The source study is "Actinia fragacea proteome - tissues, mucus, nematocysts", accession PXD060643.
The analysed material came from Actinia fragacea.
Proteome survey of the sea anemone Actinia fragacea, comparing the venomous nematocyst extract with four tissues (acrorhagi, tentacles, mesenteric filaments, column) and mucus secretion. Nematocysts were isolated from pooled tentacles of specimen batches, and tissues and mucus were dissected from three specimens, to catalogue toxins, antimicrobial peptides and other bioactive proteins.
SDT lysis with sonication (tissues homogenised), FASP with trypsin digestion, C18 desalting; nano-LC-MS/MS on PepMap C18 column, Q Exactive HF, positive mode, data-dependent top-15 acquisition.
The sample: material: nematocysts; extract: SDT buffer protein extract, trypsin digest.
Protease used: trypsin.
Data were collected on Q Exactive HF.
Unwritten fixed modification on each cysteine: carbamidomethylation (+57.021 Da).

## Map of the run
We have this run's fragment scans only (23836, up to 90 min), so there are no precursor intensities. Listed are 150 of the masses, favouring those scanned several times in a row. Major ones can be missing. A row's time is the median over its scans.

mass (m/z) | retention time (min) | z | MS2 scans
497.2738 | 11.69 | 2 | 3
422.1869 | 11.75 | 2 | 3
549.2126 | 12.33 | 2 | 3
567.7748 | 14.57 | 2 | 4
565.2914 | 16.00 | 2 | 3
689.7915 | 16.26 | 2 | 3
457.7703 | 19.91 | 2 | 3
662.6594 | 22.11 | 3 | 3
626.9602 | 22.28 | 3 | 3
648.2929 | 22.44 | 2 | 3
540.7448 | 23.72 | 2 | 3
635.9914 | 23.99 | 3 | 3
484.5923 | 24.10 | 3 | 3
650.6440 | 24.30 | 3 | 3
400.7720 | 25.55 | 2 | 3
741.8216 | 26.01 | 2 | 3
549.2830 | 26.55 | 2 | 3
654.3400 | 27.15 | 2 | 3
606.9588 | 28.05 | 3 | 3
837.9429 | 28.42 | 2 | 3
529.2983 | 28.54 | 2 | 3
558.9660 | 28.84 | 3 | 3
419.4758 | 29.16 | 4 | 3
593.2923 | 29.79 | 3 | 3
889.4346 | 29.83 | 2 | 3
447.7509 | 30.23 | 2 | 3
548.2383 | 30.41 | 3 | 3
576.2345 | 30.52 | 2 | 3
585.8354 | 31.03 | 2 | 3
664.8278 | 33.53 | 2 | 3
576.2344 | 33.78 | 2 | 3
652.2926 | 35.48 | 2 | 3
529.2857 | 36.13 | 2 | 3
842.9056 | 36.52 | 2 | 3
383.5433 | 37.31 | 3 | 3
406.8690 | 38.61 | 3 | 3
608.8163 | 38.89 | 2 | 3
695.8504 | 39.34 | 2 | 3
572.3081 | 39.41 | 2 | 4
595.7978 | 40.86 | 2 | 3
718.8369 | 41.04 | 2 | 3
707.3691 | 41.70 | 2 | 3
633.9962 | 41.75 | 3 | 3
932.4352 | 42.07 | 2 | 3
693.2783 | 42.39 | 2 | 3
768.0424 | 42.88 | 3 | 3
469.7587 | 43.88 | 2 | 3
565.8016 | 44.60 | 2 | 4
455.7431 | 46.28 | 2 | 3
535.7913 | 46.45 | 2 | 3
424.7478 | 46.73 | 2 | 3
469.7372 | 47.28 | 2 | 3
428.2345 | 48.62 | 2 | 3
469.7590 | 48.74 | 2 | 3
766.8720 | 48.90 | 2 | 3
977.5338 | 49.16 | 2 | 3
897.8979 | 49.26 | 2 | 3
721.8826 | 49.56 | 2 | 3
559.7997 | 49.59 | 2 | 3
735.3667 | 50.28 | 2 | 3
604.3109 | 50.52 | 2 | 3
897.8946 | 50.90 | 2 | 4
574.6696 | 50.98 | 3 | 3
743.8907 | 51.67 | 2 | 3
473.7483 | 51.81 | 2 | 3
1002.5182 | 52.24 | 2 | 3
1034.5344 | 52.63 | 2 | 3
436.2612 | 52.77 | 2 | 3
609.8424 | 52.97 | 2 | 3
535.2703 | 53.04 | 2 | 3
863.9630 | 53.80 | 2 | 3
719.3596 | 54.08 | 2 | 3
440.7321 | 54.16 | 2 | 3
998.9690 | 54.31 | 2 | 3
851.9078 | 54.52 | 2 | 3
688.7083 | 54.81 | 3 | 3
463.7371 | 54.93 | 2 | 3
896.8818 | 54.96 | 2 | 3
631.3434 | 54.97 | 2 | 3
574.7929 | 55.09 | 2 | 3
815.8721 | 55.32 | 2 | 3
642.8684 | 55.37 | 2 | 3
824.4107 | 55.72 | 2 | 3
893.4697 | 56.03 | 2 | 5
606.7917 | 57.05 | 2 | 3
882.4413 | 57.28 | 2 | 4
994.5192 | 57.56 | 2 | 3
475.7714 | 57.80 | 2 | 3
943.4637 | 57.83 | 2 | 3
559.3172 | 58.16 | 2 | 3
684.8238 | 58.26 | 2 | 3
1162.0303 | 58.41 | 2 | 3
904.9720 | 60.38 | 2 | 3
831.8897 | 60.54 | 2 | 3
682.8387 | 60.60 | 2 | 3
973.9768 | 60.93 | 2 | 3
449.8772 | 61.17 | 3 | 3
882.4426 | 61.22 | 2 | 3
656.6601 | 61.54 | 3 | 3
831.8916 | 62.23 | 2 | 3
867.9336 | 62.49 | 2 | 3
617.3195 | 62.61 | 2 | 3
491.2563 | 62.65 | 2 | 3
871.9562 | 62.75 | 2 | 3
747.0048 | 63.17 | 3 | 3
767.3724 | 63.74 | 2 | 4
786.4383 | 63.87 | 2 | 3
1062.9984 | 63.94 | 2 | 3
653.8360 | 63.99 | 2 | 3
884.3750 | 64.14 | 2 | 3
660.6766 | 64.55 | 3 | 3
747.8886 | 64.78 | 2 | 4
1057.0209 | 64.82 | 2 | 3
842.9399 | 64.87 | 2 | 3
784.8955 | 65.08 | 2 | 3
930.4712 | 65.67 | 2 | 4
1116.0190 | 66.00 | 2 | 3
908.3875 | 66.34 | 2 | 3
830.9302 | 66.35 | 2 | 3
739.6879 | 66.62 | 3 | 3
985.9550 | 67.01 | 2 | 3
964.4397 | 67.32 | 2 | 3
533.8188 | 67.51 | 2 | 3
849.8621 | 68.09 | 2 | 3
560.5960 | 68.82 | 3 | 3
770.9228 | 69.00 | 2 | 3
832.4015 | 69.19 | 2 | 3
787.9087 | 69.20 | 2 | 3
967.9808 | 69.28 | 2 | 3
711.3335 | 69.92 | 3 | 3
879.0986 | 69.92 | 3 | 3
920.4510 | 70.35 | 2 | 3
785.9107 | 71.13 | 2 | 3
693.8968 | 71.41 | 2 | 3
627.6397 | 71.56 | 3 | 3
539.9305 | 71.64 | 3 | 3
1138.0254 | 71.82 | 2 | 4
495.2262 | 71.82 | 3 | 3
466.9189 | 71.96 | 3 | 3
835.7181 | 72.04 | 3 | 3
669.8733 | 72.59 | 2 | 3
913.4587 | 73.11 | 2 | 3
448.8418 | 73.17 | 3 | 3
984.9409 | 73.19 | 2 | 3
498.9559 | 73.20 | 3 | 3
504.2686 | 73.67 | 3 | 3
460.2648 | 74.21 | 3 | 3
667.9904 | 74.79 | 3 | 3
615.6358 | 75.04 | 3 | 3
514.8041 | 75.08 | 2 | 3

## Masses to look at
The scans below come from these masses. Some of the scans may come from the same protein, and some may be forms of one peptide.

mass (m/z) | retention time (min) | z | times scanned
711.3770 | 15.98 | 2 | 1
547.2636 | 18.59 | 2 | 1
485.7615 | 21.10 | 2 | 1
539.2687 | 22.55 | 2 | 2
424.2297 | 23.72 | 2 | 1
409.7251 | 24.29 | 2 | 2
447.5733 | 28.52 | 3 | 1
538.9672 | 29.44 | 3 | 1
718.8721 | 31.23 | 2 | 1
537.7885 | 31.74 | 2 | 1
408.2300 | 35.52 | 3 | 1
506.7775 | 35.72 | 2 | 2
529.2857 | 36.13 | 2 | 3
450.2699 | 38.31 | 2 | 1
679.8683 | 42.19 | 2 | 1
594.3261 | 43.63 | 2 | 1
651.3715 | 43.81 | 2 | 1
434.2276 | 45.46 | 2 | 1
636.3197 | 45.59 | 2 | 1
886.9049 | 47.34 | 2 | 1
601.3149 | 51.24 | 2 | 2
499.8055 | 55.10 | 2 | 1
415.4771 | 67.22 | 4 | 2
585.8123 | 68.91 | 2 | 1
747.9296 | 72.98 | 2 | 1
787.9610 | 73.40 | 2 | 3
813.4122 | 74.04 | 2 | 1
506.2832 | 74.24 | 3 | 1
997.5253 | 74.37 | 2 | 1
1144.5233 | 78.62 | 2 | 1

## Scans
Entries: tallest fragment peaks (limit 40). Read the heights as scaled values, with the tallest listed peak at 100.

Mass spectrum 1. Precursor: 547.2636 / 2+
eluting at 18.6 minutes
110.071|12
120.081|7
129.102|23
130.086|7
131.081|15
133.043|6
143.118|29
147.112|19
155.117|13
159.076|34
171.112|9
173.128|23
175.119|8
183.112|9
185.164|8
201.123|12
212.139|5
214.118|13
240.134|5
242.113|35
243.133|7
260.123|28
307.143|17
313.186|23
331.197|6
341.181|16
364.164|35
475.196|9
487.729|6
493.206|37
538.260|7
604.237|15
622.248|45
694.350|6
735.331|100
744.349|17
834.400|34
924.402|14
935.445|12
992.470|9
Matches:
1. TGTVLEEGCK, probability 99%
Protein: Succinate dehydrogenase [ubiquinone] flavoprotein subunit, mitochondrial (LOC116293155, A0A6P8HUS3, Actinia tenebrosa)
Peak identities:
110.071|12 ?
120.081|7 ?
129.102|23 y1-H2O
130.086|7 y1-NH3
131.081|15 a2
133.043|6 imm C(cam)
143.118|29 ?
147.112|19 y1
155.117|13 ?
159.076|34 b2
171.112|9 ?
173.128|23 internal TV-CO
175.119|8 ?
183.112|9 internal TV-H2O
185.164|8 ?
201.123|12 internal TV
212.139|5 ?
214.118|13 ?
240.134|5 ?
242.113|35 b3-H2O
243.133|7 internal LE
260.123|28 b3
307.143|17 y2
313.186|23 ?
331.197|6 ?
341.181|16 b4-H2O
364.164|35 y3
475.196|9 y4-H2O
487.729|6 y9-H2O 2+
493.206|37 y4
538.260|7 precursor-H2O 2+
604.237|15 y5-H2O
622.248|45 y5
694.350|6 ?
735.331|100 y6
744.349|17 ?
834.400|34 y7
924.402|14 ?
935.445|12 y8
992.470|9 y9

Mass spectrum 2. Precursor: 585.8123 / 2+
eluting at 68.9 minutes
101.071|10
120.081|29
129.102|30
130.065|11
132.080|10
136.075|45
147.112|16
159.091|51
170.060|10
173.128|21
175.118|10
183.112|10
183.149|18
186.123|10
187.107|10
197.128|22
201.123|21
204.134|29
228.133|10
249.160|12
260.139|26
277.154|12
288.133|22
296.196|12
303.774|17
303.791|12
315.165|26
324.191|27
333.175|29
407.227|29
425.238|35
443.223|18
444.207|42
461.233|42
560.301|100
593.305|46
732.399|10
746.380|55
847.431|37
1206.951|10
Matches:
1. (pyro)-QLVTWVQEGK, probability 99%
Protein: 15-oxoprostaglandin 13-reductase (LOC116302321, A0A6P8IL17, Actinia tenebrosa)
Peak identities:
101.071|10 imm Q
120.081|29 ?
129.102|30 y1-H2O
130.065|11 ?
132.080|10 ?
136.075|45 ?
147.112|16 y1
159.091|51 imm W
170.060|10 ?
173.128|21 internal VT-CO
175.118|10 ?
183.112|10 internal VT-H2O
183.149|18 ?
186.123|10 y2-H2O
187.107|10 y2-NH3
197.128|22 a2
201.123|21 internal VT
204.134|29 y2
228.133|10 internal VQ
249.160|12 ?
260.139|26 internal TW-CO
277.154|12 ?
288.133|22 internal TW
296.196|12 a3
303.774|17 ?
303.791|12 ?
315.165|26 y3-H2O
324.191|27 b3
333.175|29 y3
407.227|29 b4-H2O
425.238|35 b4
443.223|18 y4-H2O
444.207|42 y4-NH3
461.233|42 y4
560.301|100 y5
593.305|46 b5-H2O
732.399|10 ?
746.380|55 y6
847.431|37 y7
1206.951|10 ?

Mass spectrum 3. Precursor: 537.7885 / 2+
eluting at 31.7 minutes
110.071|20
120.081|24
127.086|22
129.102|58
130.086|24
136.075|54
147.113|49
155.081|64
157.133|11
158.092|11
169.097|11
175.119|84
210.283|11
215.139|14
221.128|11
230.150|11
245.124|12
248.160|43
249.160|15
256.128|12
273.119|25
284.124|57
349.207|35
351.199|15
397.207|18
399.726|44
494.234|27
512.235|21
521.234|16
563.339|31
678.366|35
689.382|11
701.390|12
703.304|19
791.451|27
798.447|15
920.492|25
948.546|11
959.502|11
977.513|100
Matches:
1. PGELDTLTTK, probability 99%
Protein: Band 4.1-like protein 1 (LOC116288924, A0A6P8HGD4, Actinia tenebrosa)
Peak identities:
110.071|20 ?
120.081|24 ?
127.086|22 a2
129.102|58 y1-H2O
130.086|24 y1-NH3
136.075|54 ?
147.113|49 y1
155.081|64 b2
157.133|11 ?
158.092|11 ?
169.097|11 ?
175.119|84 ?
210.283|11 ?
215.139|14 internal TL
221.128|11 ?
230.150|11 y2-H2O
245.124|12 ?
248.160|43 y2
249.160|15 ?
256.128|12 a3
273.119|25 ?
284.124|57 b3
349.207|35 y3
351.199|15 ?
397.207|18 b4
399.726|44 ?
494.234|27 ?
512.235|21 b5
521.234|16 ?
563.339|31 y5
678.366|35 y6
689.382|11 ?
701.390|12 ?
703.304|19 ?
791.451|27 y7
798.447|15 ?
920.492|25 y8
948.546|11 ?
959.502|11 y9-H2O
977.513|100 y9

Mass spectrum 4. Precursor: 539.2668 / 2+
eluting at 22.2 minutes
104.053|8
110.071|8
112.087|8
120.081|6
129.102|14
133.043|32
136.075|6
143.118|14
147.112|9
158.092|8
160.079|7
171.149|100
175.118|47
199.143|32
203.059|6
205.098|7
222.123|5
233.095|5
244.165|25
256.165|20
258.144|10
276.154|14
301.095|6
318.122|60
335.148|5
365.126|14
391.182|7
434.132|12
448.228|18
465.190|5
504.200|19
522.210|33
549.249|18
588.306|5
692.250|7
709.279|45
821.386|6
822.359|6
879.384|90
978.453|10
Matches:
1. VVGICGTDEK, probability 99%
Protein: 15-oxoprostaglandin 13-reductase (LOC116302321, A0A6P8IL17, Actinia tenebrosa)
Peak identities:
104.053|8 ?
110.071|8 ?
112.087|8 ?
120.081|6 ?
129.102|14 y1-H2O
133.043|32 imm C(cam)
136.075|6 ?
143.118|14 ?
147.112|9 y1
158.092|8 ?
160.079|7 ?
171.149|100 a2
175.118|47 ?
199.143|32 b2
203.059|6 ?
205.098|7 ?
222.123|5 ?
233.095|5 ?
244.165|25 ?
256.165|20 b3
258.144|10 y2-H2O
276.154|14 y2
301.095|6 ?
318.122|60 ?
335.148|5 ?
365.126|14 ?
391.182|7 y3
434.132|12 internal CGTD
448.228|18 ?
465.190|5 ?
504.200|19 ?
522.210|33 ?
549.249|18 y5
588.306|5 ?
692.250|7 y6-NH3
709.279|45 y6
821.386|6 ?
822.359|6 y7
879.384|90 y8
978.453|10 y9

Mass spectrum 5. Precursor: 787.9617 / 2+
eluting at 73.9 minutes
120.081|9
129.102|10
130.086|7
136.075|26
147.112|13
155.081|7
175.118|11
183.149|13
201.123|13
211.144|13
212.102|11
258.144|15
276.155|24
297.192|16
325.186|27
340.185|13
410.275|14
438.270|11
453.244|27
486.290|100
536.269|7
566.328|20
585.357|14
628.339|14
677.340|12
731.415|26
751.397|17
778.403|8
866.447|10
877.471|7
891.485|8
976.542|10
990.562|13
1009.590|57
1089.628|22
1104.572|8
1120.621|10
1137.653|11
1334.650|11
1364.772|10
Matches:
1. LPGGIQPDLVVPIEK, probability 99%
Protein: Uncharacterized protein LOC116294985 (LOC116294985, A0A6P8I0Y9, Actinia tenebrosa)
Peak identities:
120.081|9 ?
129.102|10 y1-H2O
130.086|7 y1-NH3
136.075|26 ?
147.112|13 y1
155.081|7 internal PG
175.118|11 ?
183.149|13 a2
201.123|13 ?
211.144|13 b2
212.102|11 internal PGG
258.144|15 y2-H2O
276.155|24 y2
297.192|16 a4
325.186|27 b4
340.185|13 internal PIE
410.275|14 a5
438.270|11 b5
453.244|27 internal PGGIQ
486.290|100 y4
536.269|7 ?
566.328|20 b6
585.357|14 y5
628.339|14 ?
677.340|12 ?
731.415|26 y14 2+
751.397|17 ?
778.403|8 b8
866.447|10 ?
877.471|7 ?
891.485|8 b9
976.542|10 ?
990.562|13 b10
1009.590|57 y9
1089.628|22 b11
1104.572|8 ?
1120.621|10 y10-NH3
1137.653|11 y10
1334.650|11 ?
1364.772|10 y13

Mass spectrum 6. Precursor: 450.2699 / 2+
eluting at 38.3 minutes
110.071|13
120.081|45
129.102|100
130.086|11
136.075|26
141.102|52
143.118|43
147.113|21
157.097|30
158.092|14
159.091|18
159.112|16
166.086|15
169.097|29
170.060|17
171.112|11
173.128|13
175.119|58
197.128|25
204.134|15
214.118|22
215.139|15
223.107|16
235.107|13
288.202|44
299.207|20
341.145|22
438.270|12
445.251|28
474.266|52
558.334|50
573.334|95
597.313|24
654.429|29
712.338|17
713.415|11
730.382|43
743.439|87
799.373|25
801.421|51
Matches:
1. GVGIVGIER, probability 99%
Protein: Vacuolar protein-sorting-associated protein 36 (LOC116304337, A0A6P8IUU2, Actinia tenebrosa)
Peak identities:
110.071|13 ?
120.081|45 ?
129.102|100 a2
130.086|11 ?
136.075|26 ?
141.102|52 ?
143.118|43 ?
147.113|21 ?
157.097|30 b2
158.092|14 y1-NH3
159.091|18 ?
159.112|16 ?
166.086|15 ?
169.097|29 ?
170.060|17 ?
171.112|11 ?
173.128|13 ?
175.119|58 y1
197.128|25 ?
204.134|15 ?
214.118|22 b3
215.139|15 ?
223.107|16 ?
235.107|13 ?
288.202|44 ?
299.207|20 ?
341.145|22 ?
438.270|12 ?
445.251|28 ?
474.266|52 y4
558.334|50 ?
573.334|95 y5
597.313|24 ?
654.429|29 ?
712.338|17 ?
713.415|11 ?
730.382|43 ?
743.439|87 y7
799.373|25 ?
801.421|51 ?

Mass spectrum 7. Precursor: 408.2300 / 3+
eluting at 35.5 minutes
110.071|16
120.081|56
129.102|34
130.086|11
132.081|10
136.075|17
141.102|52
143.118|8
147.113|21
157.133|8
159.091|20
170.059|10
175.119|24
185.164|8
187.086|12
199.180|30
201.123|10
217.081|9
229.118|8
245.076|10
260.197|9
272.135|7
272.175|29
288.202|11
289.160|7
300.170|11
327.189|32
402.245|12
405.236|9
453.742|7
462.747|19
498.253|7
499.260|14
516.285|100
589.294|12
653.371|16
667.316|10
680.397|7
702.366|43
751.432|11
Matches:
1. LIDEAYKELK as its M+1 isotope, probability 90%
Protein: Succinate dehydrogenase [ubiquinone] flavoprotein subunit, mitochondrial (LOC116293155, A0A6P8HUS3, Actinia tenebrosa)
Peak identities:
110.071|16 ?
120.081|56 ?
129.102|34 y1-H2O
130.086|11 y1-NH3
132.081|10 ?
136.075|17 imm Y
141.102|52 ?
143.118|8 ?
147.113|21 y1
157.133|8 ?
159.091|20 ?
170.059|10 ?
175.119|24 ?
185.164|8 ?
187.086|12 ?
199.180|30 a2
201.123|10 ?
217.081|9 ?
229.118|8 ?
245.076|10 ?
260.197|9 y2
272.135|7 ?
272.175|29 ?
288.202|11 ?
289.160|7 ?
300.170|11 ?
327.189|32 ?
402.245|12 ?
405.236|9 ?
453.742|7 ?
462.747|19 ?
498.253|7 y8 2+
499.260|14 ?
516.285|100 ?
589.294|12 ?
653.371|16 ?
667.316|10 ?
680.397|7 y5
702.366|43 ?
751.432|11 y6

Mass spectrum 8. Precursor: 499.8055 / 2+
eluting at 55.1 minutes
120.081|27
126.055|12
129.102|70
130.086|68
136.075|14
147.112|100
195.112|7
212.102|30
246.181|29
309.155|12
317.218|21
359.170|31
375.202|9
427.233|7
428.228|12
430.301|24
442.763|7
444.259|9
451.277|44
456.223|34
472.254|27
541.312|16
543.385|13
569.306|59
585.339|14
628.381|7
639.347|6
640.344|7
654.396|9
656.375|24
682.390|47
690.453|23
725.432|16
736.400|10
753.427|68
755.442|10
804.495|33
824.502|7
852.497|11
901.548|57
Matches:
1. PPNFILAVK, probability 99%
Protein: Band 4.1-like protein 1 (LOC116288924, A0A6P8HGD4, Actinia tenebrosa)
Peak identities:
120.081|27 imm F
126.055|12 ?
129.102|70 y1-H2O
130.086|68 y1-NH3
136.075|14 ?
147.112|100 y1
195.112|7 b2
212.102|30 internal PN
246.181|29 y2
309.155|12 b3
317.218|21 y3
359.170|31 internal PNF
375.202|9 internal NFI
427.233|7 ?
428.228|12 a4
430.301|24 y4
442.763|7 y8-NH3 2+
444.259|9 ?
451.277|44 y8 2+
456.223|34 b4
472.254|27 internal PNFI
541.312|16 a5
543.385|13 y5
569.306|59 b5
585.339|14 internal PNFIL
628.381|7 ?
639.347|6 ?
640.344|7 ?
654.396|9 a6
656.375|24 internal PNFILA
682.390|47 b6
690.453|23 y6
725.432|16 a7
736.400|10 b7-NH3
753.427|68 b7
755.442|10 ?
804.495|33 y7
824.502|7 a8
852.497|11 b8
901.548|57 y8

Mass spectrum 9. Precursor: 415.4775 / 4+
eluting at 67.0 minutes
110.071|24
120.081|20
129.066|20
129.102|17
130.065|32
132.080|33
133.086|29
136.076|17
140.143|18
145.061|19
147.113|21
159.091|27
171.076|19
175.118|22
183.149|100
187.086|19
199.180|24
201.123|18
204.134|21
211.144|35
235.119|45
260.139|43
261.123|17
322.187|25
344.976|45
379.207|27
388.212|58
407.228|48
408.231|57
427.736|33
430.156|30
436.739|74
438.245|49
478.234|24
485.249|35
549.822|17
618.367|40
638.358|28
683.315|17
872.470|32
Matches: no reliable match

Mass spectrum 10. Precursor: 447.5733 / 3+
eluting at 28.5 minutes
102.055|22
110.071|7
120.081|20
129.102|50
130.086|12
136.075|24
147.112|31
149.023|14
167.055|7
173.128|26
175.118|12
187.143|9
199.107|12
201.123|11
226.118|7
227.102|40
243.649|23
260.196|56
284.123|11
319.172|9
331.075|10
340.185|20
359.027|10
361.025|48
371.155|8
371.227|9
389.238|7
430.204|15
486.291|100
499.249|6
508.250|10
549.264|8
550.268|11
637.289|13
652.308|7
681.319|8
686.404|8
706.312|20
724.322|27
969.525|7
Matches:
1. ENKPGESLPELK, probability 99%
Protein: Succinate dehydrogenase [ubiquinone] flavoprotein subunit, mitochondrial (LOC116293155, A0A6P8HUS3, Actinia tenebrosa)
Peak identities:
102.055|22 a1
110.071|7 ?
120.081|20 ?
129.102|50 y1-H2O
130.086|12 y1-NH3
136.075|24 ?
147.112|31 y1
149.023|14 ?
167.055|7 ?
173.128|26 internal SL-CO
175.118|12 ?
187.143|9 ?
199.107|12 internal PE-CO
201.123|11 internal SL
226.118|7 b4-H2O 2+
227.102|40 internal PE
243.649|23 y4 2+
260.196|56 y2
284.123|11 internal PGE
319.172|9 ?
331.075|10 ?
340.185|20 internal LPE
359.027|10 ?
361.025|48 ?
371.155|8 internal PGES
371.227|9 y3-H2O
389.238|7 y3
430.204|15 ?
486.291|100 y4
499.249|6 ?
508.250|10 b5-H2O
549.264|8 ?
550.268|11 ?
637.289|13 b6-H2O
652.308|7 ?
681.319|8 ?
686.404|8 y6
706.312|20 ?
724.322|27 b7-H2O
969.525|7 y9

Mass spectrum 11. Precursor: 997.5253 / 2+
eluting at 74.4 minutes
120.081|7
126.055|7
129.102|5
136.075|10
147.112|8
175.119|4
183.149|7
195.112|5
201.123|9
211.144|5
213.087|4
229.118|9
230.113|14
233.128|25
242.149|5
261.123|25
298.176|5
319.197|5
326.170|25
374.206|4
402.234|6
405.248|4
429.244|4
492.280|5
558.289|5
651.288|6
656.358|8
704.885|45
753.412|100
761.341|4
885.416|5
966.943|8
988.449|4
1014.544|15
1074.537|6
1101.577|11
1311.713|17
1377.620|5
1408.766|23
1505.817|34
Matches:
1. DLPYPPPLSPEVQEIATK, probability 99%
Protein: 15-oxoprostaglandin 13-reductase (LOC116302321, A0A6P8IL17, Actinia tenebrosa)
Peak identities:
120.081|7 ?
126.055|7 ?
129.102|5 y1-H2O
136.075|10 imm Y
147.112|8 y1
175.119|4 ?
183.149|7 internal LP-CO
195.112|5 internal PP
201.123|9 a2
211.144|5 internal LP
213.087|4 ?
229.118|9 b2
230.113|14 ?
233.128|25 internal PY-CO
242.149|5 ?
261.123|25 internal PY
298.176|5 a3
319.197|5 y3
326.170|25 b3
374.206|4 internal LPY
402.234|6 ?
405.248|4 internal PPPL
429.244|4 ?
492.280|5 internal PPPLS
558.289|5 ?
651.288|6 ?
656.358|8 y12 2+
704.885|45 y13 2+
753.412|100 y14 2+
761.341|4 ?
885.416|5 ?
966.943|8 ?
988.449|4 ?
1014.544|15 y9
1074.537|6 ?
1101.577|11 y10
1311.713|17 y12
1377.620|5 ?
1408.766|23 y13
1505.817|34 y14

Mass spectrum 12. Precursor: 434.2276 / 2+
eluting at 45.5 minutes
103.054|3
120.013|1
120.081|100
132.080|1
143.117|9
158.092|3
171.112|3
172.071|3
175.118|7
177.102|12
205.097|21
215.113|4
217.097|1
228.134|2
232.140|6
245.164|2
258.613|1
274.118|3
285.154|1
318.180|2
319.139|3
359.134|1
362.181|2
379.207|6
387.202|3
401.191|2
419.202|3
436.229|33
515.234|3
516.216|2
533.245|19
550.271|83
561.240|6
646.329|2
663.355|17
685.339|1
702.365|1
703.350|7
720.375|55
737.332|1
Matches:
1. FGINGFGR, probability 99%
Protein: Glyceraldehyde-3-phosphate dehydrogenase (LOC116300146, A0A6P8I9T7, Actinia tenebrosa)
Peak identities:
103.054|3 ?
120.013|1 ?
120.081|100 imm F
132.080|1 ?
143.117|9 internal GI-CO
158.092|3 y1-NH3
171.112|3 internal GI
172.071|3 internal NG
175.118|7 y1
177.102|12 a2
205.097|21 b2
215.113|4 y2-NH3
217.097|1 ?
228.134|2 internal IN
232.140|6 y2
245.164|2 ?
258.613|1 ?
274.118|3 ?
285.154|1 internal GIN
318.180|2 b3
319.139|3 internal NGF
359.134|1 ?
362.181|2 y3-NH3
379.207|6 y3
387.202|3 ?
401.191|2 ?
419.202|3 y4-NH3
436.229|33 y4
515.234|3 ?
516.216|2 ?
533.245|19 y5-NH3
550.271|83 y5
561.240|6 ?
646.329|2 y6-NH3
663.355|17 y6
685.339|1 ?
702.365|1 ?
703.350|7 y7-NH3
720.375|55 y7
737.332|1 ?

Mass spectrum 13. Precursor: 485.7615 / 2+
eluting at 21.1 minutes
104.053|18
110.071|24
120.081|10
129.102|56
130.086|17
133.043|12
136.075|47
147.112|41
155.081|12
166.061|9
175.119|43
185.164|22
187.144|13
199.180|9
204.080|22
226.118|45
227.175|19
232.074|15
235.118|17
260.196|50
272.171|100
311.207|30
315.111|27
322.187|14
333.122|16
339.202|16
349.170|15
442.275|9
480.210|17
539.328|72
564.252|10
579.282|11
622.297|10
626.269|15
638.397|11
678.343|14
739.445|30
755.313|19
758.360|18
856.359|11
Matches:
1. CATVPPAVR, probability 99%
Protein: Succinate dehydrogenase [ubiquinone] flavoprotein subunit, mitochondrial (LOC116293155, A0A6P8HUS3, Actinia tenebrosa)
Peak identities:
104.053|18 ?
110.071|24 ?
120.081|10 ?
129.102|56 ?
130.086|17 ?
133.043|12 a1
136.075|47 ?
147.112|41 ?
155.081|12 ?
166.061|9 ?
175.119|43 y1
185.164|22 ?
187.144|13 ?
199.180|9 ?
204.080|22 a2
226.118|45 ?
227.175|19 ?
232.074|15 b2
235.118|17 ?
260.196|50 ?
272.171|100 ?
311.207|30 ?
315.111|27 b3-H2O
322.187|14 ?
333.122|16 b3
339.202|16 ?
349.170|15 ?
442.275|9 y4
480.210|17 ?
539.328|72 y5
564.252|10 ?
579.282|11 ?
622.297|10 ?
626.269|15 ?
638.397|11 y6
678.343|14 ?
739.445|30 y7
755.313|19 ?
758.360|18 ?
856.359|11 ?

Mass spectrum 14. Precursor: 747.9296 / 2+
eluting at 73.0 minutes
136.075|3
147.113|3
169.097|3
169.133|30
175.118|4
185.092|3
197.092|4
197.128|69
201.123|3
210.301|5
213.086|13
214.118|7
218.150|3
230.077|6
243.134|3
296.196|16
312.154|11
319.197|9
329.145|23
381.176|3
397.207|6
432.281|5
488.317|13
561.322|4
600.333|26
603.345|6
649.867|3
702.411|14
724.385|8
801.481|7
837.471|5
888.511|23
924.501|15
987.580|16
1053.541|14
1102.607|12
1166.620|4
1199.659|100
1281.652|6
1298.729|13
Matches:
1. VPVPDVSVVDLTVR, probability 99%
Protein: Glyceraldehyde-3-phosphate dehydrogenase (LOC116300146, A0A6P8I9T7, Actinia tenebrosa)
Peak identities:
136.075|3 ?
147.113|3 ?
169.097|3 ?
169.133|30 a2
175.118|4 y1
185.092|3 internal PD-CO
197.092|4 ?
197.128|69 b2
201.123|3 internal TV
210.301|5 ?
213.086|13 internal PD
214.118|7 ?
218.150|3 ?
230.077|6 ?
243.134|3 ?
296.196|16 b3
312.154|11 internal VPD
319.197|9 ?
329.145|23 ?
381.176|3 ?
397.207|6 ?
432.281|5 ?
488.317|13 y4
561.322|4 ?
600.333|26 y11 2+
603.345|6 y5
649.867|3 y12 2+
702.411|14 y6
724.385|8 ?
801.481|7 y7
837.471|5 ?
888.511|23 y8
924.501|15 ?
987.580|16 y9
1053.541|14 ?
1102.607|12 y10
1166.620|4 ?
1199.659|100 y11
1281.652|6 ?
1298.729|13 y12
Probably mixed in: VNDLESLYEITAK [z=2] - 147.113: y1, 214.118: b2, 218.150: y2, 319.197: y3, 329.145: b3, 432.281: y4, 561.322: y5, 724.385: y6, 837.471: y7, 924.501: y8, 1053.541: y9, 1166.620: y10, 1281.652: y11

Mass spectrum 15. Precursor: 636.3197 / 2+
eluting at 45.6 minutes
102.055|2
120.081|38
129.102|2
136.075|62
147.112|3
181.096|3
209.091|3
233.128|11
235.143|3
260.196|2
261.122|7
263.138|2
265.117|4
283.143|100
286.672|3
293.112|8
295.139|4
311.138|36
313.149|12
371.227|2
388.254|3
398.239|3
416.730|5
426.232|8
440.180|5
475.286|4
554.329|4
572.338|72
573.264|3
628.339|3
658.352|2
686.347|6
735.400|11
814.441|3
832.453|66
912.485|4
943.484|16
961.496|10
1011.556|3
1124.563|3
Matches:
1. FYEPYPSQLK, probability 99%
Protein: Band 4.1-like protein 1 (LOC116288924, A0A6P8HGD4, Actinia tenebrosa)
Peak identities:
102.055|2 imm E
120.081|38 imm F
129.102|2 y1-H2O
136.075|62 imm Y
147.112|3 y1
181.096|3 ?
209.091|3 ?
233.128|11 internal PY-CO
235.143|3 ?
260.196|2 y2
261.122|7 internal PY
263.138|2 ?
265.117|4 internal YE-CO
283.143|100 a2
286.672|3 y5 2+
293.112|8 internal YE
295.139|4 internal PSQ-H2O
311.138|36 b2
313.149|12 internal PSQ
371.227|2 y3-NH3
388.254|3 y3
398.239|3 ?
416.730|5 y7 2+
426.232|8 internal PSQL
440.180|5 b3
475.286|4 y4
554.329|4 y5-H2O
572.338|72 y5
573.264|3 internal PYPSQ
628.339|3 ?
658.352|2 ?
686.347|6 internal PYPSQL
735.400|11 y6
814.441|3 y7-H2O
832.453|66 y7
912.485|4 ?
943.484|16 y8-H2O
961.496|10 y8
1011.556|3 ?
1124.563|3 y9

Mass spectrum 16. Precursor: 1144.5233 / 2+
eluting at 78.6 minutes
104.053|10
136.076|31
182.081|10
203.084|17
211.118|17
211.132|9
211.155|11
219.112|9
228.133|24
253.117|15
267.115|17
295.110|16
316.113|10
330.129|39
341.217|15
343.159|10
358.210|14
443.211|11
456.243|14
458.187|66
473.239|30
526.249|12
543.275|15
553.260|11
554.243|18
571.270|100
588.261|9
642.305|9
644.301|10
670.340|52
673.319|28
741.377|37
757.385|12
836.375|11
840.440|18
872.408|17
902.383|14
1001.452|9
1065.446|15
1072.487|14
Matches:
1. DDVQLVAVNDPFLDAEYMAY, probability 90%
Protein: Glyceraldehyde-3-phosphate dehydrogenase (LOC116300146, A0A6P8I9T7, Actinia tenebrosa)
Peak identities:
104.053|10 imm M
136.076|31 imm Y
182.081|10 y1
203.084|17 internal MA
211.118|17 ?
211.132|9 ?
211.155|11 ?
219.112|9 ?
228.133|24 internal VQ
253.117|15 y2
267.115|17 internal YM-CO
295.110|16 internal YM
316.113|10 internal DAE
330.129|39 b3
341.217|15 internal VQL
343.159|10 internal DVQ
358.210|14 internal PFL
443.211|11 ?
456.243|14 internal DVQL
458.187|66 b4
473.239|30 internal DPFL
526.249|12 ?
543.275|15 a5
553.260|11 b5-H2O
554.243|18 b5-NH3
571.270|100 b5
588.261|9 ?
642.305|9 ?
644.301|10 ?
670.340|52 b6
673.319|28 internal PFLDAE
741.377|37 b7
757.385|12 ?
836.375|11 ?
840.440|18 b8
872.408|17 ?
902.383|14 ?
1001.452|9 ?
1065.446|15 ?
1072.487|14 ?

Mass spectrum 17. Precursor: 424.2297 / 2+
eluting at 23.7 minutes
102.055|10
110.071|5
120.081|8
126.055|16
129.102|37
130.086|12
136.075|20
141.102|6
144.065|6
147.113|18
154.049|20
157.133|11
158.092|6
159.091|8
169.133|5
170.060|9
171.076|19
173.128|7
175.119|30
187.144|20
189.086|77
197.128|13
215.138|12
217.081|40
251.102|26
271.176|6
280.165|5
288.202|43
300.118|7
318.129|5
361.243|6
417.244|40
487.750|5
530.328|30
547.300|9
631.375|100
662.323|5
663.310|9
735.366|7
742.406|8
Matches:
1. SETIEIR, probability 90%
2. SETLELR, probability 10%
Protein: Succinate dehydrogenase [ubiquinone] flavoprotein subunit, mitochondrial (LOC116293155, A0A6P8HUS3, Actinia tenebrosa)
Peak identities, taking the likeliest candidate:
102.055|10 imm E
110.071|5 ?
120.081|8 ?
126.055|16 ?
129.102|37 ?
130.086|12 ?
136.075|20 ?
141.102|6 ?
144.065|6 ?
147.113|18 ?
154.049|20 ?
157.133|11 ?
158.092|6 y1-NH3
159.091|8 ?
169.133|5 ?
170.060|9 ?
171.076|19 ?
173.128|7 ?
175.119|30 y1
187.144|20 internal TI-CO
189.086|77 a2
197.128|13 internal TI-H2O
215.138|12 internal TI
217.081|40 b2
251.102|26 ?
271.176|6 y2-NH3
280.165|5 ?
288.202|43 y2
300.118|7 b3-H2O
318.129|5 b3
361.243|6 ?
417.244|40 y3
487.750|5 ?
530.328|30 y4
547.300|9 ?
631.375|100 y5
662.323|5 ?
663.310|9 ?
735.366|7 ?
742.406|8 y6-H2O

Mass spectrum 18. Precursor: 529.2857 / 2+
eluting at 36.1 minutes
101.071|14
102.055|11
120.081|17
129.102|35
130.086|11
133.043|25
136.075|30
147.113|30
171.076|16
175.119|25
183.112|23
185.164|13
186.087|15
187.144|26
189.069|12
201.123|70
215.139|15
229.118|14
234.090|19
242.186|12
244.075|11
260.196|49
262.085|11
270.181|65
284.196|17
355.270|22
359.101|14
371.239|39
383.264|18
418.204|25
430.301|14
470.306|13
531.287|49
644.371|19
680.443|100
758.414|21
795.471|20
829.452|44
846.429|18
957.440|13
Matches:
1. EVANILNER, probability 99%
Protein: Nostrin-like (LOC116302873, A0A6P8IMT4, Actinia tenebrosa)
Peak identities:
101.071|14 ?
102.055|11 a1
120.081|17 ?
129.102|35 ?
130.086|11 ?
133.043|25 ?
136.075|30 ?
147.113|30 ?
171.076|16 ?
175.119|25 y1
183.112|23 ?
185.164|13 ?
186.087|15 ?
187.144|26 ?
189.069|12 ?
201.123|70 a2
215.139|15 ?
229.118|14 b2
234.090|19 ?
242.186|12 ?
244.075|11 ?
260.196|49 ?
262.085|11 ?
270.181|65 ?
284.196|17 ?
355.270|22 ?
359.101|14 ?
371.239|39 ?
383.264|18 ?
418.204|25 y3
430.301|14 ?
470.306|13 ?
531.287|49 y4
644.371|19 y5
680.443|100 ?
758.414|21 y6
795.471|20 ?
829.452|44 y7
846.429|18 ?
957.440|13 ?

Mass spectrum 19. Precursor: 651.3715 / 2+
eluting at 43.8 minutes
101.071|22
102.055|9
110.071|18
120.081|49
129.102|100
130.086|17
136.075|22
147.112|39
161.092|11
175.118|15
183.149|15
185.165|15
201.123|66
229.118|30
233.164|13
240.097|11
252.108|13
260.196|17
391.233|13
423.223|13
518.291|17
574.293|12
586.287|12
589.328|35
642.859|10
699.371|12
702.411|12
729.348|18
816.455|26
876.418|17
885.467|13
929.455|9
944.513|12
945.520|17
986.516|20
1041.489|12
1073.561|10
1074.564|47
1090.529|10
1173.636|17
Matches:
1. KVEEDIQSILK, probability 99%
Protein: 26S proteasome regulatory subunit 7 (LOC116293885, A0A6P8HXC7, Actinia tenebrosa)
Peak identities:
101.071|22 imm Q
102.055|9 imm E
110.071|18 ?
120.081|49 ?
129.102|100 y1-H2O
130.086|17 y1-NH3
136.075|22 ?
147.112|39 y1
161.092|11 ?
175.118|15 ?
183.149|15 ?
185.165|15 ?
201.123|66 ?
229.118|30 ?
233.164|13 ?
240.097|11 ?
252.108|13 ?
260.196|17 y2
391.233|13 ?
423.223|13 ?
518.291|17 ?
574.293|12 ?
586.287|12 ?
589.328|35 ?
642.859|10 precursor-NH3 2+
699.371|12 ?
702.411|12 ?
729.348|18 ?
816.455|26 ?
876.418|17 ?
885.467|13 ?
929.455|9 b8
944.513|12 ?
945.520|17 y8
986.516|20 ?
1041.489|12 ?
1073.561|10 ?
1074.564|47 y9
1090.529|10 ?
1173.636|17 y10

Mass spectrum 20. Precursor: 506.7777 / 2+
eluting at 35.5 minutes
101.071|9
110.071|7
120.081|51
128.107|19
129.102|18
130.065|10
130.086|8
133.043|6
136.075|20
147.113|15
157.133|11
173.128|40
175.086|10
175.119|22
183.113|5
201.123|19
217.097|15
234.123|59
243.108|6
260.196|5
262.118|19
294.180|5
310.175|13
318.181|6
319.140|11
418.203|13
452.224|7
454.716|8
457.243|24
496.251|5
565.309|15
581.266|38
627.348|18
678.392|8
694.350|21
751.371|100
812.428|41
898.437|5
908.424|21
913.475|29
Matches:
1. VTGQGIFYK, probability 99%
Protein: Uncharacterized protein LOC116288165 isoform X2 (LOC116288165, A0A6P8H5N4, Actinia tenebrosa)
Peak identities:
101.071|9 imm Q
110.071|7 ?
120.081|51 imm F
128.107|19 ?
129.102|18 y1-H2O
130.065|10 ?
130.086|8 y1-NH3
133.043|6 ?
136.075|20 imm Y
147.113|15 y1
157.133|11 ?
173.128|40 a2
175.086|10 ?
175.119|22 ?
183.113|5 b2-H2O
201.123|19 b2
217.097|15 ?
234.123|59 ?
243.108|6 internal GQG
260.196|5 ?
262.118|19 ?
294.180|5 ?
310.175|13 y2
318.181|6 internal GIF
319.140|11 ?
418.203|13 ?
452.224|7 ?
454.716|8 ?
457.243|24 y3
496.251|5 ?
565.309|15 ?
581.266|38 ?
627.348|18 y5
678.392|8 ?
694.350|21 ?
751.371|100 ?
812.428|41 y7
898.437|5 ?
908.424|21 ?
913.475|29 y8
Probably mixed in: NFGLYNER [z=2] - 175.119: y1, 262.118: b2, 319.140: b3, 418.203: y3, 581.266: y4, 694.350: y5, 751.371: y6, 898.437: y7

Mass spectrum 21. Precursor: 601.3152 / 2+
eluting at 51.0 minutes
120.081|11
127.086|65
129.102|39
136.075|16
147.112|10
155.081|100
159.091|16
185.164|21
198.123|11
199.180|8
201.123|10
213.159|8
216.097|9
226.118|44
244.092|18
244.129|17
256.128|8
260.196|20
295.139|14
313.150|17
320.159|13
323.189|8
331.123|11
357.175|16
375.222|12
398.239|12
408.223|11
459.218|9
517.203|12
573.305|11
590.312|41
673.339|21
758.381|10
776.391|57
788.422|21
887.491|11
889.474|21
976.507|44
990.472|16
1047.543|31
Matches:
1. GPASLWSQDKI, probability 99%
Protein: ATP synthase F0 subunit 8 (ATP8, A0A5J6CZK7, Actinia tenebrosa)
Peak identities:
120.081|11 ?
127.086|65 a2
129.102|39 ?
136.075|16 ?
147.112|10 ?
155.081|100 b2
159.091|16 imm W
185.164|21 ?
198.123|11 a3
199.180|8 ?
201.123|10 internal SL
213.159|8 ?
216.097|9 internal SQ
226.118|44 b3
244.092|18 internal QD
244.129|17 internal DK
256.128|8 internal PAS
260.196|20 y2
295.139|14 b4-H2O
313.150|17 b4
320.159|13 ?
323.189|8 ?
331.123|11 internal SQD
357.175|16 ?
375.222|12 y3
398.239|12 ?
408.223|11 b5-H2O
459.218|9 internal SQDK
517.203|12 internal WSQD
573.305|11 ?
590.312|41 y5
673.339|21 ?
758.381|10 y6-H2O
776.391|57 y6
788.422|21 ?
887.491|11 ?
889.474|21 y7
976.507|44 y8
990.472|16 ?
1047.543|31 y9

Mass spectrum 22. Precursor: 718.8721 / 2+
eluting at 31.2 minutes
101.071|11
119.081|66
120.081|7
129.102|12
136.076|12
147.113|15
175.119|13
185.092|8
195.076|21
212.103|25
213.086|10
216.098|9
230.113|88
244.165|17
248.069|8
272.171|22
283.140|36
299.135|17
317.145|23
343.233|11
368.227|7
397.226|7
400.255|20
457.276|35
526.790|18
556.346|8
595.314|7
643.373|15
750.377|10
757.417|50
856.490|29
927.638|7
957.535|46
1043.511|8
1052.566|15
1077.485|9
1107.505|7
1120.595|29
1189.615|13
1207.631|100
Matches:
1. TQSYTVNSVGGPVK, probability 99%
Protein: Band 4.1-like protein 1 (LOC116288924, A0A6P8HGD4, Actinia tenebrosa)
Peak identities:
101.071|11 imm Q
119.081|66 ?
120.081|7 ?
129.102|12 y1-H2O
136.076|12 imm Y
147.113|15 y1
175.119|13 ?
185.092|8 ?
195.076|21 ?
212.103|25 b2-H2O
213.086|10 b2-NH3
216.098|9 internal QS
230.113|88 b2
244.165|17 ?
248.069|8 ?
272.171|22 ?
283.140|36 ?
299.135|17 b3-H2O
317.145|23 b3
343.233|11 y3
368.227|7 ?
397.226|7 ?
400.255|20 y4
457.276|35 y5
526.790|18 ?
556.346|8 y6
595.314|7 y12-H2O 2+
643.373|15 y7
750.377|10 ?
757.417|50 y8
856.490|29 y9
927.638|7 ?
957.535|46 y10
1043.511|8 ?
1052.566|15 ?
1077.485|9 b11-NH3
1107.505|7 ?
1120.595|29 y11
1189.615|13 y12-H2O
1207.631|100 y12

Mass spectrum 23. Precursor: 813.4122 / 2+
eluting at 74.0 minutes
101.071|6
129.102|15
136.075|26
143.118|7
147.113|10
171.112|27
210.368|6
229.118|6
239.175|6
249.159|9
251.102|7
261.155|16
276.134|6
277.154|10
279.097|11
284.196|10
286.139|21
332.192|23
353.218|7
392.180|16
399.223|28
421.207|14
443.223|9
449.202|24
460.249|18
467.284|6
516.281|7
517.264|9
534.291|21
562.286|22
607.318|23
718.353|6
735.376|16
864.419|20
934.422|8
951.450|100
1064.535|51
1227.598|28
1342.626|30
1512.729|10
Matches:
1. IGLDYLSEQFQANK, probability 99%
Protein: Uncharacterized protein LOC116288165 isoform X2 (LOC116288165, A0A6P8H5N4, Actinia tenebrosa)
Peak identities:
101.071|6 imm Q
129.102|15 y1-H2O
136.075|26 imm Y
143.118|7 a2
147.113|10 y1
171.112|27 b2
210.368|6 ?
229.118|6 internal LD
239.175|6 ?
249.159|9 internal YL-CO
251.102|7 internal DY-CO
261.155|16 y2
276.134|6 internal QF
277.154|10 internal YL
279.097|11 internal DY
284.196|10 b3
286.139|21 internal GLD
332.192|23 y3
353.218|7 ?
392.180|16 internal LDY
399.223|28 b4
421.207|14 ?
443.223|9 y4-NH3
449.202|24 internal GLDY
460.249|18 y4
467.284|6 ?
516.281|7 ?
517.264|9 ?
534.291|21 a5
562.286|22 b5
607.318|23 y5
718.353|6 y6-NH3
735.376|16 y6
864.419|20 y7
934.422|8 y8-NH3
951.450|100 y8
1064.535|51 y9
1227.598|28 y10
1342.626|30 y11
1512.729|10 y13

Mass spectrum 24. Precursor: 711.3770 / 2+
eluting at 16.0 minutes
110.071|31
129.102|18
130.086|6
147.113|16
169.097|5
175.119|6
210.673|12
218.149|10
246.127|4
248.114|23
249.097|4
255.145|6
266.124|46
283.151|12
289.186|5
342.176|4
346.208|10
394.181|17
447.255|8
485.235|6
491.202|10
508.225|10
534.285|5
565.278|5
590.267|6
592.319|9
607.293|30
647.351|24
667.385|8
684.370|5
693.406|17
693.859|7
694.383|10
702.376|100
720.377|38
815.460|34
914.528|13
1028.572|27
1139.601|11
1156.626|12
Matches:
1. GAHQNVIPASTGAAK, probability 99%
Protein: Glyceraldehyde-3-phosphate dehydrogenase (LOC116300146, A0A6P8I9T7, Actinia tenebrosa)
Peak identities:
110.071|31 imm H
129.102|18 y1-H2O
130.086|6 y1-NH3
147.113|16 y1
169.097|5 internal PA
175.119|6 ?
210.673|12 ?
218.149|10 y2
246.127|4 ?
248.114|23 b3-H2O
249.097|4 ?
255.145|6 ?
266.124|46 b3
283.151|12 ?
289.186|5 y3
342.176|4 internal QNV
346.208|10 y4
394.181|17 b4
447.255|8 y5
485.235|6 internal PASTGA
491.202|10 b5-NH3
508.225|10 b5
534.285|5 y6
565.278|5 ?
590.267|6 b6-NH3
592.319|9 ?
607.293|30 b6
647.351|24 y13 2+
667.385|8 ?
684.370|5 y8-H2O
693.406|17 ?
693.859|7 ?
694.383|10 ?
702.376|100 y8
720.377|38 b7
815.460|34 y9
914.528|13 y10
1028.572|27 y11
1139.601|11 y12-NH3
1156.626|12 y12

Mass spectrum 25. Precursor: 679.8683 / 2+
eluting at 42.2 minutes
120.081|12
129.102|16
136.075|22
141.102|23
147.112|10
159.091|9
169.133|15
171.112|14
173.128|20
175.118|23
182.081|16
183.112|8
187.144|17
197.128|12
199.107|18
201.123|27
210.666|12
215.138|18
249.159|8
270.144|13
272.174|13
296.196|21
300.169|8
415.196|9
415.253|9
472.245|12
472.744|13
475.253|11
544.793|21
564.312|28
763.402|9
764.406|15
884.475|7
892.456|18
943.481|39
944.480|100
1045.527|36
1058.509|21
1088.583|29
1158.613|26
Matches:
1. VTITPSREPPVY, probability 90%
Protein: Band 4.1-like protein 1 (LOC116288924, A0A6P8HGD4, Actinia tenebrosa)
Peak identities:
120.081|12 ?
129.102|16 ?
136.075|22 imm Y
141.102|23 ?
147.112|10 ?
159.091|9 ?
169.133|15 internal PV-CO
171.112|14 internal TP-CO
173.128|20 a2
175.118|23 ?
182.081|16 y1
183.112|8 b2-H2O
187.144|17 internal TI-CO
197.128|12 internal PV
199.107|18 internal TP
201.123|27 b2
210.666|12 ?
215.138|18 internal TI
249.159|8 ?
270.144|13 ?
272.174|13 ?
296.196|21 b3-H2O
300.169|8 ?
415.196|9 ?
415.253|9 b4
472.245|12 ?
472.744|13 y8 2+
475.253|11 y4
544.793|21 ?
564.312|28 ?
763.402|9 ?
764.406|15 ?
884.475|7 b8
892.456|18 ?
943.481|39 ?
944.480|100 y8
1045.527|36 y9
1058.509|21 ?
1088.583|29 ?
1158.613|26 y10

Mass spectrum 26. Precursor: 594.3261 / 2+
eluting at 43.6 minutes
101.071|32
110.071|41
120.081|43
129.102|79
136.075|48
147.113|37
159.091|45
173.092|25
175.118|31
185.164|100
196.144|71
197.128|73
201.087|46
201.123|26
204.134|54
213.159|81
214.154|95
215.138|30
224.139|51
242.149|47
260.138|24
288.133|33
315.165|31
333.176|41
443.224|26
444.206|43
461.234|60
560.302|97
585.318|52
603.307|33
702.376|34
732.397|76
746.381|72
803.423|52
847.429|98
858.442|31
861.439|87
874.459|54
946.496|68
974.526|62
Relative to scan 2, this peptide measures about 17.03 Da heavier. Recurring here: scan 2's y1, y2, y3, y4, y5, y6 and y7.
Matches:
1. QLVTWVQEGK, probability 99%
Protein: 15-oxoprostaglandin 13-reductase (LOC116302321, A0A6P8IL17, Actinia tenebrosa)
Peak identities:
101.071|32 a1
110.071|41 ?
120.081|43 ?
129.102|79 y1-H2O
136.075|48 ?
147.113|37 y1
159.091|45 imm W
173.092|25 ?
175.118|31 ?
185.164|100 internal LV-CO
196.144|71 ?
197.128|73 ?
201.087|46 ?
201.123|26 internal VT
204.134|54 y2
213.159|81 internal LV
214.154|95 a2
215.138|30 ?
224.139|51 b2-H2O
242.149|47 b2
260.138|24 internal TW-CO
288.133|33 internal TW
315.165|31 y3-H2O
333.176|41 y3
443.224|26 y4-H2O
444.206|43 y4-NH3
461.234|60 y4
560.302|97 y5
585.318|52 precursor-H2O 2+
603.307|33 ?
702.376|34 ?
732.397|76 ?
746.381|72 y6
803.423|52 ?
847.429|98 y7
858.442|31 ?
861.439|87 ?
874.459|54 ?
946.496|68 y8
974.526|62 ?
Probably mixed in: EAIATVEELGR [z=2] - 175.118: y1, 201.087: b2, 603.307: y5, 702.376: y6, 803.423: y7, 874.459: y8

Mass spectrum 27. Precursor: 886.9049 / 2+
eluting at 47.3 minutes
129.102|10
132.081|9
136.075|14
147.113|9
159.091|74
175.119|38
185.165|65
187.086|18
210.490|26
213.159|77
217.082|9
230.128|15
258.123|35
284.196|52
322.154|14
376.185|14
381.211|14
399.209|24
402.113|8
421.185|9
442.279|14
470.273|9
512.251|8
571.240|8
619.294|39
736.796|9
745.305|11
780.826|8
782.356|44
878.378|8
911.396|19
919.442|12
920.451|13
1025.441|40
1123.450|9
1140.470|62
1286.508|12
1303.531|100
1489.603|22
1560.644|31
Matches:
1. LVAWYDNEYGYSHR, probability 99%
Protein: Glyceraldehyde-3-phosphate dehydrogenase (LOC116300146, A0A6P8I9T7, Actinia tenebrosa)
Peak identities:
129.102|10 ?
132.081|9 ?
136.075|14 imm Y
147.113|9 ?
159.091|74 imm W
175.119|38 y1
185.165|65 a2
187.086|18 ?
210.490|26 ?
213.159|77 b2
217.082|9 ?
230.128|15 internal AW-CO
258.123|35 internal AW
284.196|52 b3
322.154|14 ?
376.185|14 ?
381.211|14 ?
399.209|24 y3
402.113|8 ?
421.185|9 internal AWY
442.279|14 a4
470.273|9 b4
512.251|8 ?
571.240|8 ?
619.294|39 y5
736.796|9 y11-NH3 2+
745.305|11 y11 2+
780.826|8 y12 2+
782.356|44 y6
878.378|8 ?
911.396|19 y7
919.442|12 ?
920.451|13 ?
1025.441|40 y8
1123.450|9 y9-NH3
1140.470|62 y9
1286.508|12 y10-NH3
1303.531|100 y10
1489.603|22 y11
1560.644|31 y12

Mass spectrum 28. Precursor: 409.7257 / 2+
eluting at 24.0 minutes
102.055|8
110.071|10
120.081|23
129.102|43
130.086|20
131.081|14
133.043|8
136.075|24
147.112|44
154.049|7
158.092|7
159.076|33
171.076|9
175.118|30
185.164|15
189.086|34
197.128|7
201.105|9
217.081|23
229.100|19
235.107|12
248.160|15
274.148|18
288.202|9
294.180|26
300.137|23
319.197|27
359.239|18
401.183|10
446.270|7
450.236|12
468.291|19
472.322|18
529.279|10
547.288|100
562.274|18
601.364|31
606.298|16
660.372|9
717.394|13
Matches:
1. TGLPMATK, probability 99%
Protein: Uncharacterized protein LOC116288165 isoform X2 (LOC116288165, A0A6P8H5N4, Actinia tenebrosa)
Peak identities:
102.055|8 ?
110.071|10 ?
120.081|23 ?
129.102|43 y1-H2O
130.086|20 y1-NH3
131.081|14 a2
133.043|8 ?
136.075|24 ?
147.112|44 y1
154.049|7 ?
158.092|7 ?
159.076|33 b2
171.076|9 ?
175.118|30 ?
185.164|15 ?
189.086|34 ?
197.128|7 ?
201.105|9 ?
217.081|23 ?
229.100|19 ?
235.107|12 ?
248.160|15 y2
274.148|18 y5 2+
288.202|9 ?
294.180|26 ?
300.137|23 internal PMA
319.197|27 y3
359.239|18 ?
401.183|10 internal PMAT
446.270|7 ?
450.236|12 y4
468.291|19 ?
472.322|18 ?
529.279|10 y5-H2O
547.288|100 y5
562.274|18 ?
601.364|31 ?
606.298|16 ?
660.372|9 y6
717.394|13 y7

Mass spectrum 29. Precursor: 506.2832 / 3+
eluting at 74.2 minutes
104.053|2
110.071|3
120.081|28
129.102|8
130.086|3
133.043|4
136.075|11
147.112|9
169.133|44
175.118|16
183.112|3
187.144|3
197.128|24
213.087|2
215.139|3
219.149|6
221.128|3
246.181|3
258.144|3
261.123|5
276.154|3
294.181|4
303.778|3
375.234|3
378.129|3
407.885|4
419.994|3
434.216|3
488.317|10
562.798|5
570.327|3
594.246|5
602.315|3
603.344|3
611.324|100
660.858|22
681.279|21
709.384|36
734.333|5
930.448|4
Compared with scan 14, this peptide measures about 21.98 Da heavier. The peaks in common include that scan's b2, y1, y4 and y5. Shifted by that mass, divided by the ion's charge: scan 14's y11 2+ to 611.324, y12 2+ to 660.858.
Matches:
1. VPVPDVSVVDLTVR with a sodium ion in place of a proton (+21.982 Da) (unlocalised), probability 90%
Protein: Glyceraldehyde-3-phosphate dehydrogenase (LOC116300146, A0A6P8I9T7, Actinia tenebrosa)
Peak identities:
104.053|2 ?
110.071|3 ?
120.081|28 ?
129.102|8 ?
130.086|3 ?
133.043|4 ?
136.075|11 ?
147.112|9 ?
169.133|44 a2
175.118|16 y1
183.112|3 ?
187.144|3 internal LT-CO
197.128|24 b2
213.087|2 ?
215.139|3 internal LT
219.149|6 ?
221.128|3 ?
246.181|3 ?
258.144|3 ?
261.123|5 ?
276.154|3 ?
294.181|4 internal PVP
303.778|3 ?
375.234|3 y3
378.129|3 ?
407.885|4 y11 3+
419.994|3 ?
434.216|3 ?
488.317|10 y4
562.798|5 y10 2+
570.327|3 ?
594.246|5 ?
602.315|3 y11-H2O 2+
603.344|3 y5
611.324|100 y11 2+
660.858|22 y12 2+
681.279|21 ?
709.384|36 y13 2+
734.333|5 ?
930.448|4 ?

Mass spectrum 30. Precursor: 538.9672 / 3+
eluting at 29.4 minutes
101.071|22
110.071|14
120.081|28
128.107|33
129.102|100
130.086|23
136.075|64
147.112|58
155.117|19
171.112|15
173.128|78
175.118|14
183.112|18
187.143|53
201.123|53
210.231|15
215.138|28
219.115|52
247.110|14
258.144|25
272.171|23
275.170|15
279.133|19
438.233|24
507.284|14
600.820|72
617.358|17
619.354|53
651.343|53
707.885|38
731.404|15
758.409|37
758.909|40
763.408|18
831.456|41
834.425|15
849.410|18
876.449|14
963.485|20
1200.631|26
Compared with scan 25, this peptide measures about 256.16 Da heavier. Recurring here: scan 25's b2. Moved by the same mass, divided by the ion's charge: scan 25's y1 to 438.233 (y3 here), y4 to 731.404 (y6 here), y8 to 1200.631 (y10 here), y8 2+ to 600.820 (y10 2+ here).
Matches:
1. VTITPSREPPVYQK, probability 99%
Protein: Band 4.1-like protein 1 (LOC116288924, A0A6P8HGD4, Actinia tenebrosa)
Peak identities:
101.071|22 imm Q
110.071|14 ?
120.081|28 ?
128.107|33 ?
129.102|100 y1-H2O
130.086|23 y1-NH3
136.075|64 imm Y
147.112|58 y1
155.117|19 ?
171.112|15 ?
173.128|78 a2
175.118|14 ?
183.112|18 b2-H2O
187.143|53 internal TI-CO
201.123|53 b2
210.231|15 ?
215.138|28 internal TI
219.115|52 ?
247.110|14 ?
258.144|25 y2-NH3
272.171|23 ?
275.170|15 y2
279.133|19 ?
438.233|24 y3
507.284|14 ?
600.820|72 y10 2+
617.358|17 ?
619.354|53 ?
651.343|53 y11 2+
707.885|38 y12 2+
731.404|15 y6
758.409|37 y13 2+
758.909|40 y13 2+ isotope
763.408|18 ?
831.456|41 ?
834.425|15 ?
849.410|18 ?
876.449|14 ?
963.485|20 ?
1200.631|26 y10

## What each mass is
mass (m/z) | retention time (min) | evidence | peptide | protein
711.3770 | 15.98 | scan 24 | GAHQNVIPASTGAAK | Glyceraldehyde-3-phosphate dehydrogenase (A0A6P8I9T7)
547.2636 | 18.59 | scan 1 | TGTVLEEGCK | Succinate dehydrogenase [ubiquinone] flavoprotein subunit, mitochondrial (A0A6P8HUS3)
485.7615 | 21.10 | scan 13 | CATVPPAVR | Succinate dehydrogenase [ubiquinone] flavoprotein subunit, mitochondrial (A0A6P8HUS3)
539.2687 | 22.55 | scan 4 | VVGICGTDEK | 15-oxoprostaglandin 13-reductase (A0A6P8IL17)
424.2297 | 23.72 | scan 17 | SETIEIR | Succinate dehydrogenase [ubiquinone] flavoprotein subunit, mitochondrial (A0A6P8HUS3)
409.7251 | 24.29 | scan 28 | TGLPMATK | Uncharacterized protein LOC116288165 isoform X2 (A0A6P8H5N4)
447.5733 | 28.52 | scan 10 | ENKPGESLPELK | Succinate dehydrogenase [ubiquinone] flavoprotein subunit, mitochondrial (A0A6P8HUS3)
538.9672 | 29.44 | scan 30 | VTITPSREPPVYQK | Band 4.1-like protein 1 (A0A6P8HGD4)
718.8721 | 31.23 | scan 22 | TQSYTVNSVGGPVK | Band 4.1-like protein 1 (A0A6P8HGD4)
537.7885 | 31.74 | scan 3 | PGELDTLTTK | Band 4.1-like protein 1 (A0A6P8HGD4)
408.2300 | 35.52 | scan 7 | LIDEAYKELK as its M+1 isotope | Succinate dehydrogenase [ubiquinone] flavoprotein subunit, mitochondrial (A0A6P8HUS3)
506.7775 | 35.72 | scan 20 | VTGQGIFYK | Uncharacterized protein LOC116288165 isoform X2 (A0A6P8H5N4)
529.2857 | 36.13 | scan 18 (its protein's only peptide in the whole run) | EVANILNER | Nostrin-like (A0A6P8IMT4) (rests on one peptide)
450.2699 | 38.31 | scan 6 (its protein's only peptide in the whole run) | GVGIVGIER | Vacuolar protein-sorting-associated protein 36 (A0A6P8IUU2) (rests on one peptide)
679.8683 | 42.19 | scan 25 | VTITPSREPPVY | Band 4.1-like protein 1 (A0A6P8HGD4)
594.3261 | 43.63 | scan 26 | QLVTWVQEGK | 15-oxoprostaglandin 13-reductase (A0A6P8IL17)
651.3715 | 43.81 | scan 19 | KVEEDIQSILK | 26S proteasome regulatory subunit 7 (A0A6P8HXC7)
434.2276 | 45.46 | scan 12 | FGINGFGR | Glyceraldehyde-3-phosphate dehydrogenase (A0A6P8I9T7)
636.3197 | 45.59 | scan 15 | FYEPYPSQLK | Band 4.1-like protein 1 (A0A6P8HGD4)
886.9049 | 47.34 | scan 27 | LVAWYDNEYGYSHR | Glyceraldehyde-3-phosphate dehydrogenase (A0A6P8I9T7)
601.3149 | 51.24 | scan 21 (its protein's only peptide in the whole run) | GPASLWSQDKI | ATP8 (rests on one peptide)
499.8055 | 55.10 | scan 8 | PPNFILAVK | Band 4.1-like protein 1 (A0A6P8HGD4)
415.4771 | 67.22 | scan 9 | unlabelled | -
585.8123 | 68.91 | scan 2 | (pyro)-QLVTWVQEGK | 15-oxoprostaglandin 13-reductase (A0A6P8IL17)
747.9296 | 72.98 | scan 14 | VPVPDVSVVDLTVR | Glyceraldehyde-3-phosphate dehydrogenase (A0A6P8I9T7)
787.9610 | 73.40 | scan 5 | LPGGIQPDLVVPIEK | Uncharacterized protein LOC116294985 (A0A6P8I0Y9)
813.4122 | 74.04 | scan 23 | IGLDYLSEQFQANK | Uncharacterized protein LOC116288165 isoform X2 (A0A6P8H5N4)
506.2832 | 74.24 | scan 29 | VPVPDVSVVDLTVR plus a sodium ion in place of a proton (+21.982 Da), site not determined | Glyceraldehyde-3-phosphate dehydrogenase (A0A6P8I9T7)
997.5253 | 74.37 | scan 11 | DLPYPPPLSPEVQEIATK | 15-oxoprostaglandin 13-reductase (A0A6P8IL17)
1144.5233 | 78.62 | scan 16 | DDVQLVAVNDPFLDAEYMAY | Glyceraldehyde-3-phosphate dehydrogenase (A0A6P8I9T7)

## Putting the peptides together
- Scans 1, 7, 10, 13 and 17: 5 peptides of Succinate dehydrogenase [ubiquinone] flavoprotein subunit, mitochondrial (LOC116293155, A0A6P8HUS3, Actinia tenebrosa). These scans cover residues 346-352, 474-485, 528-547 and 654-662 of its 664 residues.
- Scans 2, 4, 11 and 26: 3 peptides of 15-oxoprostaglandin 13-reductase (LOC116302321, A0A6P8IL17, Actinia tenebrosa). These scans cover residues 188-197, 267-284 and 307-316 of its 353 residues.
- Scans 3, 8, 15, 22, 25 and 30: 6 peptides of Band 4.1-like protein 1 (LOC116288924, A0A6P8HGD4, Actinia tenebrosa). These scans cover residues 97-115, 271-280, 703-716 and 724-737 of its 938 residues.
- Scans 12, 14, 16, 24, 27 and 29: 5 peptides of Glyceraldehyde-3-phosphate dehydrogenase (LOC116300146, A0A6P8I9T7, Actinia tenebrosa). These scans cover residues 5-12, 25-44, 200-214, 234-247 and 310-323 of its 335 residues.
- Scans 20, 23 and 28: 3 peptides of Uncharacterized protein LOC116288165 isoform X2 (LOC116288165, A0A6P8H5N4, Actinia tenebrosa). These scans cover residues 18-25, 65-78 and 162-170 of its 265 residues.